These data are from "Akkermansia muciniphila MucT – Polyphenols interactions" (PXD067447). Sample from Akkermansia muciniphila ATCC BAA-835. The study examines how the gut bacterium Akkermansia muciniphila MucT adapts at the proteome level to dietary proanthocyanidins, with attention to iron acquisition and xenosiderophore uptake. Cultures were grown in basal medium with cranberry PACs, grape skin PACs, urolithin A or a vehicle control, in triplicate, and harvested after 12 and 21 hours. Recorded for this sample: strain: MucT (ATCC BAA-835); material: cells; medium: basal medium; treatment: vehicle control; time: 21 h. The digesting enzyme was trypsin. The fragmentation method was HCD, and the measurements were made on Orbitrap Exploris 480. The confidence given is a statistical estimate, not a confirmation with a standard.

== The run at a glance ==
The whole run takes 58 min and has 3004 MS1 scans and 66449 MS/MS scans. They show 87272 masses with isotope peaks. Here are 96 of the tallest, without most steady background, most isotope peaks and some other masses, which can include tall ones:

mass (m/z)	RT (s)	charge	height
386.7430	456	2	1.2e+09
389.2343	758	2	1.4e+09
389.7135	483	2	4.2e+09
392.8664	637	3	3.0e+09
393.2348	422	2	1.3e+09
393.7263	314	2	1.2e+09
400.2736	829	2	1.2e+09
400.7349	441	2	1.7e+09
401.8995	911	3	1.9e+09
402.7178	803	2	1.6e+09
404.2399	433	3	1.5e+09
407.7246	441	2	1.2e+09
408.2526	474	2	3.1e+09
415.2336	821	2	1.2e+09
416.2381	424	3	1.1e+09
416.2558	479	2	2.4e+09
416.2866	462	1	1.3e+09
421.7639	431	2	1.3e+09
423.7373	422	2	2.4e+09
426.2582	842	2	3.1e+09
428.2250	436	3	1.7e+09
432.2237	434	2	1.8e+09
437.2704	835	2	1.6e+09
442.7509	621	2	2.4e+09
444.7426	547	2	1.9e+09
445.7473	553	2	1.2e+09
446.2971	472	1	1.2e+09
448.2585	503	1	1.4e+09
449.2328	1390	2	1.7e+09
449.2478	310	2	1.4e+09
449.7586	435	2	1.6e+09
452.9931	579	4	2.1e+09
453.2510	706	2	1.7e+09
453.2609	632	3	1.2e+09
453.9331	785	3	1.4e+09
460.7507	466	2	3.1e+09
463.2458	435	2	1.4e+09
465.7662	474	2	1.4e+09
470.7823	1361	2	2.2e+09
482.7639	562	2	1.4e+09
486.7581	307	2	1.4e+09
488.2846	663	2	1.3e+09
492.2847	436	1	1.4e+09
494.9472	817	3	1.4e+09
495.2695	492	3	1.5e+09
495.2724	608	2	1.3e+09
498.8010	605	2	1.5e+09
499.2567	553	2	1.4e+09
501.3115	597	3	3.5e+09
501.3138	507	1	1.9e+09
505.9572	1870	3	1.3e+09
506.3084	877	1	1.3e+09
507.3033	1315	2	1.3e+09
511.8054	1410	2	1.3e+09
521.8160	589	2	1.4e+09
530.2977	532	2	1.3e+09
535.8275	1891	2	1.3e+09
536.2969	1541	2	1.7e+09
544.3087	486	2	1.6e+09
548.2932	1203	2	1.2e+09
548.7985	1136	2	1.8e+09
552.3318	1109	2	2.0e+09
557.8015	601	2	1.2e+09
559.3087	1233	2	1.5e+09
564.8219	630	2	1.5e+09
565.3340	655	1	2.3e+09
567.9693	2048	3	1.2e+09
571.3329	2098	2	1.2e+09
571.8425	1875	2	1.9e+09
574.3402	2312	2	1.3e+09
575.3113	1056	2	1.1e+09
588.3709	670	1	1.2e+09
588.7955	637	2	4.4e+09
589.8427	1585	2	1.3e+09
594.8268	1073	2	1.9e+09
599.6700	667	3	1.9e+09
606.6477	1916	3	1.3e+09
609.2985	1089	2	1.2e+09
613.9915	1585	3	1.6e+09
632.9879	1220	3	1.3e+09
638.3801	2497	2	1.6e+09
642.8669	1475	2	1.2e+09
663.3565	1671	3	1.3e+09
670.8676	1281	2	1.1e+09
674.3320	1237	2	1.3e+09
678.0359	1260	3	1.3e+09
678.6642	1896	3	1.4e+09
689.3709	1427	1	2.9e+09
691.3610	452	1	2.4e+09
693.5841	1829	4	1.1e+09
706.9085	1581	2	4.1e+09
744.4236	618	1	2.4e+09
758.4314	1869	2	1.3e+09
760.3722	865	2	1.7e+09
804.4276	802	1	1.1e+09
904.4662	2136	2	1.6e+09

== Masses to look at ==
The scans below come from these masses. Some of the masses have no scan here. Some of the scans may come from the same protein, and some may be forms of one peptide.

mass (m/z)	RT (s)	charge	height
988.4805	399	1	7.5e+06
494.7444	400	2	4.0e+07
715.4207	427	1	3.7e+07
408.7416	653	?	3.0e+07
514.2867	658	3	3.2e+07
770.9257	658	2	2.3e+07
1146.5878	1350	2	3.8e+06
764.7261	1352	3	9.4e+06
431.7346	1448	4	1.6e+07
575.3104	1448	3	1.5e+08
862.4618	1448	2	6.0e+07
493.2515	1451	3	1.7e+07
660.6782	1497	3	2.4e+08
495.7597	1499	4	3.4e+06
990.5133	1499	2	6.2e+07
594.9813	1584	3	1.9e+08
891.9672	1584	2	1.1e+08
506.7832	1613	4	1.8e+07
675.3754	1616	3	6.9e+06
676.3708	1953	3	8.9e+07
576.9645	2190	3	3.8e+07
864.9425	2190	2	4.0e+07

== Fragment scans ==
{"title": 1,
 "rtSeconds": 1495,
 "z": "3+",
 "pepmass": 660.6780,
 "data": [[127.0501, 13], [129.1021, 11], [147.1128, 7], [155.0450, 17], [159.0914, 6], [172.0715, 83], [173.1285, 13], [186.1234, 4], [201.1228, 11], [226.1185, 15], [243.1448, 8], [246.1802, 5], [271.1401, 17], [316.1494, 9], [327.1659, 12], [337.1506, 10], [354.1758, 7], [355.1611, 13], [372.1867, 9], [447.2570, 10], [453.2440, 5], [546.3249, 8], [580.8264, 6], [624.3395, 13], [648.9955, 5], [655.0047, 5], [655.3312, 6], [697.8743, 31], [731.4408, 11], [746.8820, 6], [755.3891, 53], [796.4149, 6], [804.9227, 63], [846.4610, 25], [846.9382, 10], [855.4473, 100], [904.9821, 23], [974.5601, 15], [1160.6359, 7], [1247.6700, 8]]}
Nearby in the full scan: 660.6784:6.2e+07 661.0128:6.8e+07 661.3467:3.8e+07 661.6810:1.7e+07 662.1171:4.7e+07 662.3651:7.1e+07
What each peak is: y1 +K (147.11) | y2 +V (246.18) | y4 +SN (447.26) | y5 +V (546.32) | y7 +GK (731.44) | y8 +D (846.46) | y9 +K (974.56) | y10 +W (1160.64) | y10++ (580.83) | y11 +S (1247.67) | y11++ (624.34) | y12++ +F (697.87) | y13++ +D (755.39) | y14++ +V (804.92) | y15++ +T (855.45) | y16++ +V (904.98) | b2 +GN (172.07) | b3 +V (271.14) | b4 +T (372.19) | y1-H2O (129.10) | y13-NH3++ (746.88) | y14-NH3++ (796.41) | y15-NH3++ (846.94) | b2-NH3 (155.05) | b4-H2O (354.18) | b4-NH3 (355.16) | b5-H2O (453.24) | a3 (243.14) | p-NH3+++ (655.00) | internal VT-CO (173.13) | internal GK (186.12) | internal VT (201.12) | internal TVD (316.15) | immonium W (159.09)
Peptide call: GNVTVDFSWKDGKVSNVK (0.99)
Protein: Glycosyl hydrolase (Amuc_1120, B2UR61)

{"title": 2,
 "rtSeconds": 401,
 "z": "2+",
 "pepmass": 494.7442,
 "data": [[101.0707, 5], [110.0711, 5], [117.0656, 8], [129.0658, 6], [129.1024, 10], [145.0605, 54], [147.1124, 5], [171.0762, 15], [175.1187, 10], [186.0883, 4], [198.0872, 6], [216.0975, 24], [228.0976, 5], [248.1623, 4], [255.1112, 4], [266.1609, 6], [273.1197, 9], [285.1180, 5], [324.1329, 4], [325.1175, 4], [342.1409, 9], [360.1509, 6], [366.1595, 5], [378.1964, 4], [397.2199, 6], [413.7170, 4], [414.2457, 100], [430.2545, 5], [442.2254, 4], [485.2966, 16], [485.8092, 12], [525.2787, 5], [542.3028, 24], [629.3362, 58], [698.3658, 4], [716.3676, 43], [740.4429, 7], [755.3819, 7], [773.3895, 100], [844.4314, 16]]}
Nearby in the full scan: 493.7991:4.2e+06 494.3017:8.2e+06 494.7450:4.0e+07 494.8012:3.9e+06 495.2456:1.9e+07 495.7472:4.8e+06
What each peak is: y1 +R (175.12) | y4 +PAA (414.25) | y5 +Q (542.30) | y6 +S (629.34) | y7 +S (716.37) | y8 +G (773.39) | y9 +A (844.43) | b2 +SG (145.06) | b3 +A (216.10) | b4 +G (273.12) | b5 +S (360.15) | y4-NH3 (397.22) | y5-NH3 (525.28) | y8-H2O (755.38) | y8-H2O++ (378.20) | y10-H2O++ (442.23) | b3-H2O (198.09) | b4-H2O (255.11) | b5-H2O (342.14) | a2 (117.07) | internal GA (129.07) | internal GAG (186.09) | immonium Q (101.07)
Peptide call: SGAGSSQPAAR (0.99)
Protein: Glycosyl hydrolase (Amuc_1120, B2UR61)

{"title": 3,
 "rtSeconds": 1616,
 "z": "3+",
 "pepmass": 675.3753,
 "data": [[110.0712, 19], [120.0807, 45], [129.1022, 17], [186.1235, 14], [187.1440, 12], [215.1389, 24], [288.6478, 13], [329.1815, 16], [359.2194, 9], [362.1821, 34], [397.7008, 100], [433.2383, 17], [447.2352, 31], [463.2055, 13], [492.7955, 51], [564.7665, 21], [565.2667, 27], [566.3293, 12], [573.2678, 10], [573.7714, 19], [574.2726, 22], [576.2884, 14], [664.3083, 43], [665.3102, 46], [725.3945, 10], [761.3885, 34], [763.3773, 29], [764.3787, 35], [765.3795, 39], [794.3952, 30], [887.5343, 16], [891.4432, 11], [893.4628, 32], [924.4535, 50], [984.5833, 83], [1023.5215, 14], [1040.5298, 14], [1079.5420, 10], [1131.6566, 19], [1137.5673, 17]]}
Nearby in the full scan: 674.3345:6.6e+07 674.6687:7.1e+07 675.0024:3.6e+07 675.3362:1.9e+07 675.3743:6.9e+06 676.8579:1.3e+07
What each peak is: y8 (887.53) | y9 +P (984.58) | y9++ (492.80) | y10 +F (1131.66) | y10++ (566.33) | b4 (463.21) | b5 +L (576.29) | b5++ (288.65) | b6++ +F (362.18) | b7 +A (794.40) | b7++ (397.70) | b8 +V (893.46) | b8++ (447.24) | b9 +F (1040.53) | y1-H2O (129.10) | internal QIS (329.18) | immonium H (110.07) | immonium F (120.08)
Peptide call: HTSHLFAVFPGNQISKLK (0.90)
Protein: Glycosyl hydrolase (Amuc_1120, B2UR61)

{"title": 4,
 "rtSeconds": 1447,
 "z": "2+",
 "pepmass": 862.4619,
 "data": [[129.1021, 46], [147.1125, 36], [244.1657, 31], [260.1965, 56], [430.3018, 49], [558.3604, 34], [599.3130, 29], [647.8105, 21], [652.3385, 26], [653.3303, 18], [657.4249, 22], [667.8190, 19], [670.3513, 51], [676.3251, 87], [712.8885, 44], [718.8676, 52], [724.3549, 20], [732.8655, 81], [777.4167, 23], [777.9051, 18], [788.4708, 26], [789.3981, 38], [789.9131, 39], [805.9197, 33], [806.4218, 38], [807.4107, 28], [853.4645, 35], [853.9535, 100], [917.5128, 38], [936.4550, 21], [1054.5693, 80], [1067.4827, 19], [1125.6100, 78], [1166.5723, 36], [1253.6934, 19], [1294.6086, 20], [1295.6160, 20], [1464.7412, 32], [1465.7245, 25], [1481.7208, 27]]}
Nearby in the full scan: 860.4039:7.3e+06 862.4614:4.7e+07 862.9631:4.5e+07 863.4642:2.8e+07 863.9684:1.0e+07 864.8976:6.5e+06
What each peak is: y1 +K (147.11) | y2 +L (260.20) | y4 +GL (430.30) | y5 +Q (558.36) | y6 +V (657.42) | y7 +M (788.47) | y8 +E (917.51) | y9 +H (1054.57) | y10 +A (1125.61) | y11 +K (1253.69) | y13++ +GN (712.89) | y14++ +E (777.42) | y15++ +G (805.92) | b6 (599.31) | b7 +A (670.35) | b8 +H (807.41) | b9 +E (936.46) | b10 +M (1067.48) | b11 +V (1166.57) | b12 +Q (1294.61) | b12++ (647.81) | b13++ +G (676.33) | b14 +L (1464.74) | b14++ (732.87) | b15++ +L (789.40) | y1-H2O (129.10) | b7-H2O (652.34) | b7-NH3 (653.33) | b13-NH3++ (667.82) | b14-NH3++ (724.35) | p-H2O++ (853.46) | p-NH3++ (853.95) | y15++ 13C (806.42) | b12 13C (1295.62)
Peptide call: LGEGNKAHEMVQGLLK (0.99)
Protein: Glycosyl hydrolase (Amuc_1120, B2UR61)

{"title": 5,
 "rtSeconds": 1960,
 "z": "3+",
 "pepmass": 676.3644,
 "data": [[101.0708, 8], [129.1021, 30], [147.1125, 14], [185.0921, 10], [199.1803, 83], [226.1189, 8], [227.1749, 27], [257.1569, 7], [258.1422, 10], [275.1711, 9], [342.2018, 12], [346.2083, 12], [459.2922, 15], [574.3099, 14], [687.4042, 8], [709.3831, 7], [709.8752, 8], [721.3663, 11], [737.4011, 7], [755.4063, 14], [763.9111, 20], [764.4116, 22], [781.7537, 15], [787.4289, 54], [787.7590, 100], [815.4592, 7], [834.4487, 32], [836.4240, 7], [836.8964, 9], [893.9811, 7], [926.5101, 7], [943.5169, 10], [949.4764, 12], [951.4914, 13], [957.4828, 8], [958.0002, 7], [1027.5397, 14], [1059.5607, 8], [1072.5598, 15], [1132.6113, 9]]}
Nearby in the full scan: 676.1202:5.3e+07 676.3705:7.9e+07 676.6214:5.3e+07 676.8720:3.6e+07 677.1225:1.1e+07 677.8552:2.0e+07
What each peak is: y1 +K (147.11) | y16++ (957.48) | y1-H2O (129.10) | b9-H2O (951.49) | immonium Q (101.07)
Peptide call: IGKEGNLQEWMIDRIPK (0.60); DALVITEQSSPENLAALQK (0.15)
Protein: Glycosyl hydrolase (Amuc_1120, B2UR61), if the peptide is right
Probable co-eluting peptide: LLDPPLHEFLPQTKEQQLDLAQK, charge 4, m/z 676.12; its peaks: b2 (227.17) | y2 (275.17) | b3 (342.20) | y3 (346.21) | y4 (459.29) | y6 (687.40) | y7 (815.46) | y8 (943.52) | y9 (1072.56)

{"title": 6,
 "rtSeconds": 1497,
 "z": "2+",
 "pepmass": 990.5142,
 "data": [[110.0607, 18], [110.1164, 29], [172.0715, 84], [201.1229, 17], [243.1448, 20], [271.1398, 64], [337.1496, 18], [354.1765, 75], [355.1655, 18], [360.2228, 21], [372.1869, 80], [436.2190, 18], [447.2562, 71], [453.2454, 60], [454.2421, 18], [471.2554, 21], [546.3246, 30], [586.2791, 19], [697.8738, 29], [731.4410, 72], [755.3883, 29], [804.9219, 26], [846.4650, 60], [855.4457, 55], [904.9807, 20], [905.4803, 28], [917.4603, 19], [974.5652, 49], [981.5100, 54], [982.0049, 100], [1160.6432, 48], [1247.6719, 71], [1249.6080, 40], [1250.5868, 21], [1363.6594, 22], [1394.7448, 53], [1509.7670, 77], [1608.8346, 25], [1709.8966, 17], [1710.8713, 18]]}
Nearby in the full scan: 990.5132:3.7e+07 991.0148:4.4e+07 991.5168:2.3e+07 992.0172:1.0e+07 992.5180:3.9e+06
The same neutral mass as scan 1, in a different charge state and at about the same time. The peaks in common include scan 1's y9, y10, y11, y12++, y13++, y14++, y15++ and y16++.
What each peak is: y3 +NVK (360.22) | y4 +S (447.26) | y5 +V (546.32) | y7 +GK (731.44) | y8 +D (846.47) | y9 +K (974.57) | y10 +W (1160.64) | y11 +S (1247.67) | y12 +F (1394.74) | y12++ (697.87) | y13 +D (1509.77) | y13++ (755.39) | y14 +V (1608.83) | y14++ (804.92) | y15 +T (1709.90) | y15++ (855.45) | y16++ +V (904.98) | b2 +GN (172.07) | b3 +V (271.14) | b4 +T (372.19) | b5 +V (471.26) | b6 +D (586.28) | b17++ (917.46) | b4-H2O (354.18) | b5-H2O (453.25) | a3 (243.14) | p-H2O++ (981.51) | p-NH3++ (982.00) | internal VT (201.12) | y16++ 13C (905.48)
Peptide call: GNVTVDFSWKDGKVSNVK (0.99)
Protein: Glycosyl hydrolase (Amuc_1120, B2UR61)

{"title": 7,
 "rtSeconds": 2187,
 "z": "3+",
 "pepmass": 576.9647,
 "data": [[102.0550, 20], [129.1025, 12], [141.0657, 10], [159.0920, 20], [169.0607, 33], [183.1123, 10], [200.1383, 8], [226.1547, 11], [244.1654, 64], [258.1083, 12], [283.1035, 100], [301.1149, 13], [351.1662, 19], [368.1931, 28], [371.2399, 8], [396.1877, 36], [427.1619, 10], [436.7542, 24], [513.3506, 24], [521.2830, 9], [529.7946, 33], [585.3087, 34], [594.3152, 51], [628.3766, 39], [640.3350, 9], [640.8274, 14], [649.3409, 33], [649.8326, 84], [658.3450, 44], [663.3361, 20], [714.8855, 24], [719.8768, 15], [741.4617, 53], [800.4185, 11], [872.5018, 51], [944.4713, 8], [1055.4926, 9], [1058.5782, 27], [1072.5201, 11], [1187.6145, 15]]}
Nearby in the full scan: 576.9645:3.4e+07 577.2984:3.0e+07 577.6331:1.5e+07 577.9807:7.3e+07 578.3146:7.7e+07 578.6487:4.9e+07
What each peak is: y2 +PK (244.17) | y4 +RI (513.35) | y5 +D (628.38) | y6 +I (741.46) | y7 +M (872.50) | y7++ (436.75) | y8 +W (1058.58) | y8++ (529.79) | y9 +E (1187.61) | y9++ (594.32) | y10++ +Q (658.35) | y11++ +L (714.89) | y13++ +GN (800.42) | b3 +EGN (301.11) | y1-H2O (129.10) | y2-H2O (226.15) | y8-NH3++ (521.28) | y9-H2O++ (585.31) | y10-H2O++ (649.34) | y10-NH3++ (649.83) | b2-H2O (169.06) | b3-H2O (283.10) | b4-H2O (396.19) | a1 (102.06) | internal QE (258.11) | immonium W (159.09)
Peptide call: EGNLQEWMIDRIPK (0.99)
Protein: Glycosyl hydrolase (Amuc_1120, B2UR61)

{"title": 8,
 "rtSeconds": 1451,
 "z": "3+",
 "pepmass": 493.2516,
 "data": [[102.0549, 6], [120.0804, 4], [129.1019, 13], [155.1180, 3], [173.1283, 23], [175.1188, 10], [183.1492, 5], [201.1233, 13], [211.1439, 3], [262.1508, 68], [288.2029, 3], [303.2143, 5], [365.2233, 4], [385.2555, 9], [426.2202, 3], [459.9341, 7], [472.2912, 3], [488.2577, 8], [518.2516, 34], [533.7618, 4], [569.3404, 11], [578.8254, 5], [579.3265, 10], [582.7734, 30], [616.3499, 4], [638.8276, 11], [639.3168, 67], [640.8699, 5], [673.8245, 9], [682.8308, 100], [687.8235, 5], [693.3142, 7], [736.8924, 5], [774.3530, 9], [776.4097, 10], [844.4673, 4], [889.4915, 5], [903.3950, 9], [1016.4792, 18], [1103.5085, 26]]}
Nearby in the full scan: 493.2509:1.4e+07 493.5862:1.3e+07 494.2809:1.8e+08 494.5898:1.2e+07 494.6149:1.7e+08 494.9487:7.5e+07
What each peak is: y1 +R (175.12) | y2 +S (262.15) | y7 (693.31) | y9++ +WR (518.25) | y10++ +E (582.77) | y11++ +L (639.32) | y12++ +S (682.83) | b2 +LS (201.12) | y12-H2O++ (673.82) | a2 (173.13) | immonium E (102.05)
Peptide call: LSLEWRGTTGDSR (0.99)
Protein: Glycosyl hydrolase (Amuc_1120, B2UR61)

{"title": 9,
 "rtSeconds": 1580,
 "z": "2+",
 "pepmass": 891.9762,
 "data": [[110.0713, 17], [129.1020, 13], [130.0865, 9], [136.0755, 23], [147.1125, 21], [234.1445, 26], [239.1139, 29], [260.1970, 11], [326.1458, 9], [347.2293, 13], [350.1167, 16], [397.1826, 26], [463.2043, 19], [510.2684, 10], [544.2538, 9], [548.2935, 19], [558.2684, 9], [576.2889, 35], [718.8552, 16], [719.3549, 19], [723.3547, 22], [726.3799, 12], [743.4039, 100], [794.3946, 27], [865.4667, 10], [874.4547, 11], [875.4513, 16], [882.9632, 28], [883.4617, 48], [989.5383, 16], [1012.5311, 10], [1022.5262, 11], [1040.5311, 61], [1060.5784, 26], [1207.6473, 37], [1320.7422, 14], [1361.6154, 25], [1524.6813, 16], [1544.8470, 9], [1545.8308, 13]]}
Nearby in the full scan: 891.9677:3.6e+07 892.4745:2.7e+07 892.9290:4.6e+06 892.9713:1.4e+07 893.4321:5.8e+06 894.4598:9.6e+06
Against scan 3, this peptide measures about 241.17 Da lighter. The peaks in common include that scan's b4, b5, b7 and b9. Moved by the same mass: that scan's y9 to 743.40 (y7 here).
What each peak is: y1 +K (147.11) | y2 +S (234.14) | y3 +I (347.23) | y7 (743.40) | y9 +VF (989.54) | y10 +A (1060.58) | y11 +F (1207.65) | y12 +L (1320.74) | b2 +HT (239.11) | b3 +S (326.15) | b4 +H (463.20) | b5 +L (576.29) | b6 +F (723.35) | b7 +A (794.39) | b9 +VF (1040.53) | b13++ (718.86) | y1-H2O (129.10) | y1-NH3 (130.09) | y7-NH3 (726.38) | b8-H2O (875.45) | b9-H2O (1022.53) | a5 (548.29) | a9 (1012.53) | p-H2O++ (882.96) | p-NH3++ (883.46) | internal PGNQ (397.18) | internal PGNQI (510.27) | immonium H (110.07) | b13++ 13C (719.35)
Peptide call: HTSHLFAVFPGNQISK (0.90)
Protein: Glycosyl hydrolase (Amuc_1120, B2UR61)

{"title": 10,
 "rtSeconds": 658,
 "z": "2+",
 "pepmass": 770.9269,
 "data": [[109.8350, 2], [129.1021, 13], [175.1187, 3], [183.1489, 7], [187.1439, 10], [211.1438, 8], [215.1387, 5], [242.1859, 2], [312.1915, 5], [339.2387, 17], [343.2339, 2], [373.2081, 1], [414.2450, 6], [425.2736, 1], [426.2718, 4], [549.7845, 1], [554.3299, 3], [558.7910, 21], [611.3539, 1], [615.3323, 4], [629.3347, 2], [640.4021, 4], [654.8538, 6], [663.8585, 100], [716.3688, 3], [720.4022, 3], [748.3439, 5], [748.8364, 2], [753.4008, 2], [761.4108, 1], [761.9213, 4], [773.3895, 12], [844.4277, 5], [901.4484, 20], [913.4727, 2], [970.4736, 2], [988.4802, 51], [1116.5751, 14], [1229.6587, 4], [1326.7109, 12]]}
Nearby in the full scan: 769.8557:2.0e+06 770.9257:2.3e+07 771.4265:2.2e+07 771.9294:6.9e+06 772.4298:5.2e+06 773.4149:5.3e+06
Against scan 2, the neutral mass is about 552.37 Da heavier. The peaks in common include scan 2's y1, y4, y6, y7, y8 and y9.
What each peak is: y1 +R (175.12) | y4 +PAA (414.25) | y6 +SQ (629.33) | y7 +S (716.37) | y8 +G (773.39) | y9 +A (844.43) | y10 +G (901.45) | y11 +S (988.48) | y12 +K (1116.58) | y12++ (558.79) | y13 +L (1229.66) | y13++ (615.33) | y14 +P (1326.71) | y14++ (663.86) | y15++ +L (720.40) | b2 +TL (215.14) | b3 +P (312.19) | b4 +L (425.27) | b6 +KS (640.40) | y11-H2O (970.47) | y12-H2O++ (549.78) | y14-H2O++ (654.85) | a2 (187.14) | p-H2O++ (761.92) | internal LP-CO (183.15) | internal LP (211.14) | internal LK (242.19) | internal PLK (339.24) | internal PLKS (426.27) | internal PLKSGA (554.33)
Peptide call: TLPLKSGAGSSQPAAR (0.99)
Protein: Glycosyl hydrolase (Amuc_1120, B2UR61)

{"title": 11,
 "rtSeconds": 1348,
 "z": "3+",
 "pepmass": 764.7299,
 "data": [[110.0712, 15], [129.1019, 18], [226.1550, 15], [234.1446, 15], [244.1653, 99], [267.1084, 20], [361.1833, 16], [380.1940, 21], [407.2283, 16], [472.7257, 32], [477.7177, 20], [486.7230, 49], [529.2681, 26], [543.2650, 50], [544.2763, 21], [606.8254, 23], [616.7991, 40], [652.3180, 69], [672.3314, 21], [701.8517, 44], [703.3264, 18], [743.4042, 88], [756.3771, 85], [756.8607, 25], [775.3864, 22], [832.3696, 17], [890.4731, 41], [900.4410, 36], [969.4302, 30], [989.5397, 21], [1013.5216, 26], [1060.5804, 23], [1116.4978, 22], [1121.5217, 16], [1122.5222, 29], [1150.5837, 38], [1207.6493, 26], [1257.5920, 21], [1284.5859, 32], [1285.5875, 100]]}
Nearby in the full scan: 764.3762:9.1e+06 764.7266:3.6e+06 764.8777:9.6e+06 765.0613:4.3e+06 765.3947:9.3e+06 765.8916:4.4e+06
Against scan 9, the neutral mass is about 509.23 Da heavier. Recurring here: scan 9's y2, y7, y9, y10 and y11.
What each peak is: y2 +SK (234.14) | y7 (743.40) | y8 +F (890.47) | y9 +V (989.54) | y10 +A (1060.58) | y11 +F (1207.65) | b8++ (486.72) | b9++ +L (543.27) | b10++ +F (616.80) | b11++ +A (652.32) | b12++ +V (701.85) | b13++ +F (775.39) | y1-H2O (129.10) | b8-H2O++ (477.72) | b16-H2O++ (900.44) | immonium H (110.07)
Peptide call: TDHRHTSHLFAVFPGNQISK (0.90)
Protein: Glycosyl hydrolase (Amuc_1120, B2UR61)
Probable co-eluting peptide: EHIHILDVPDGER, charge 2, m/z 765.39; its peaks: b2 (267.11) | y3 (361.18) | b3 (380.19) | y6 (672.33) | y9 (1013.52) | y10 (1150.58)

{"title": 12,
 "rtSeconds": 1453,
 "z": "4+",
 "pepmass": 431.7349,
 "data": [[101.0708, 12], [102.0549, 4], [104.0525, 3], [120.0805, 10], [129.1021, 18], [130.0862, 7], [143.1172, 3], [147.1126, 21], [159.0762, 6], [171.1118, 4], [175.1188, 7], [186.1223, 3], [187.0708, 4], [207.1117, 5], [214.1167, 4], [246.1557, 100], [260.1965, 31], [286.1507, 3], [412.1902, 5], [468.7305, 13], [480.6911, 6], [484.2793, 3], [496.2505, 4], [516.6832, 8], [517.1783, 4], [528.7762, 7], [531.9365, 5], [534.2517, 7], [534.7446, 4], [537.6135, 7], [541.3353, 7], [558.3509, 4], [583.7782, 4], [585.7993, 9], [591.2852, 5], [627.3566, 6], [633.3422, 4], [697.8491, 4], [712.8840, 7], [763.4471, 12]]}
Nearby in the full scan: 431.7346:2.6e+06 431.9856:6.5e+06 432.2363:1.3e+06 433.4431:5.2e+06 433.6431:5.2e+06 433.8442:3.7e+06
Same neutral mass as scan 4, in a different charge state and at about the same time. The peaks in common include that scan's y1, y2, y5 and y13++.
What each peak is: y1 +K (147.11) | y2 +L (260.20) | y5 +QGL (558.35) | y11++ (627.36) | y13++ +GN (712.88) | y15+++ +GE (537.61) | b2 +LG (171.11) | b9++ (468.73) | b10++ +M (534.25) | b11++ +V (583.78) | y1-H2O (129.10) | y1-NH3 (130.09) | y5-NH3 (541.34) | a2 (143.12) | immonium Q (101.07) | immonium E (102.05) | immonium M (104.05)
Peptide call: LGEGNKAHEMVQGLLK (0.99)
Protein: Glycosyl hydrolase (Amuc_1120, B2UR61)

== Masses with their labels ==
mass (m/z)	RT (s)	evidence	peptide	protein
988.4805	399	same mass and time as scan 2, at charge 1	SGAGSSQPAAR	Glycosyl hydrolase (B2UR61)
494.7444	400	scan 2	SGAGSSQPAAR	Glycosyl hydrolase (B2UR61)
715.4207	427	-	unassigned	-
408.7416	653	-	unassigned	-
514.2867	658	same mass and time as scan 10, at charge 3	TLPLKSGAGSSQPAAR	Glycosyl hydrolase (B2UR61)
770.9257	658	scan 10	TLPLKSGAGSSQPAAR	Glycosyl hydrolase (B2UR61)
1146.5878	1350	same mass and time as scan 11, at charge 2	TDHRHTSHLFAVFPGNQISK	Glycosyl hydrolase (B2UR61)
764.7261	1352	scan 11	TDHRHTSHLFAVFPGNQISK	Glycosyl hydrolase (B2UR61)
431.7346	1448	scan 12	LGEGNKAHEMVQGLLK	Glycosyl hydrolase (B2UR61)
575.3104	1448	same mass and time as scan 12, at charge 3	LGEGNKAHEMVQGLLK	Glycosyl hydrolase (B2UR61)
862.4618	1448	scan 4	LGEGNKAHEMVQGLLK	Glycosyl hydrolase (B2UR61)
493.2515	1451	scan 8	LSLEWRGTTGDSR	Glycosyl hydrolase (B2UR61)
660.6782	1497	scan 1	GNVTVDFSWKDGKVSNVK	Glycosyl hydrolase (B2UR61)
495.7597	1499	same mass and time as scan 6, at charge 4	GNVTVDFSWKDGKVSNVK	Glycosyl hydrolase (B2UR61)
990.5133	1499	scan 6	GNVTVDFSWKDGKVSNVK	Glycosyl hydrolase (B2UR61)
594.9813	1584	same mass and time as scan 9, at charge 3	HTSHLFAVFPGNQISK	Glycosyl hydrolase (B2UR61)
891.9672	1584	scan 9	HTSHLFAVFPGNQISK	Glycosyl hydrolase (B2UR61)
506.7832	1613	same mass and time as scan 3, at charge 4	HTSHLFAVFPGNQISKLK	Glycosyl hydrolase (B2UR61)
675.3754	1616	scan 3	HTSHLFAVFPGNQISKLK	Glycosyl hydrolase (B2UR61)
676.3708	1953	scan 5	IGKEGNLQEWMIDRIPK (uncertain)	Glycosyl hydrolase (B2UR61), if the peptide is right
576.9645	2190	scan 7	EGNLQEWMIDRIPK	Glycosyl hydrolase (B2UR61)
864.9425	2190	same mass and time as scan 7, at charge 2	EGNLQEWMIDRIPK	Glycosyl hydrolase (B2UR61)

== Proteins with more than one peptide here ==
- Scans 1, 2, 3, 4, 6, 7, 8, 9, 10, 11 and 12: 9 peptides of Glycosyl hydrolase (Amuc_1120, B2UR61). These scans cover residues 595-630, 640-652, 667-682, 742-759 and 781-796 of its 796 residues. Scan 5 may belong here too.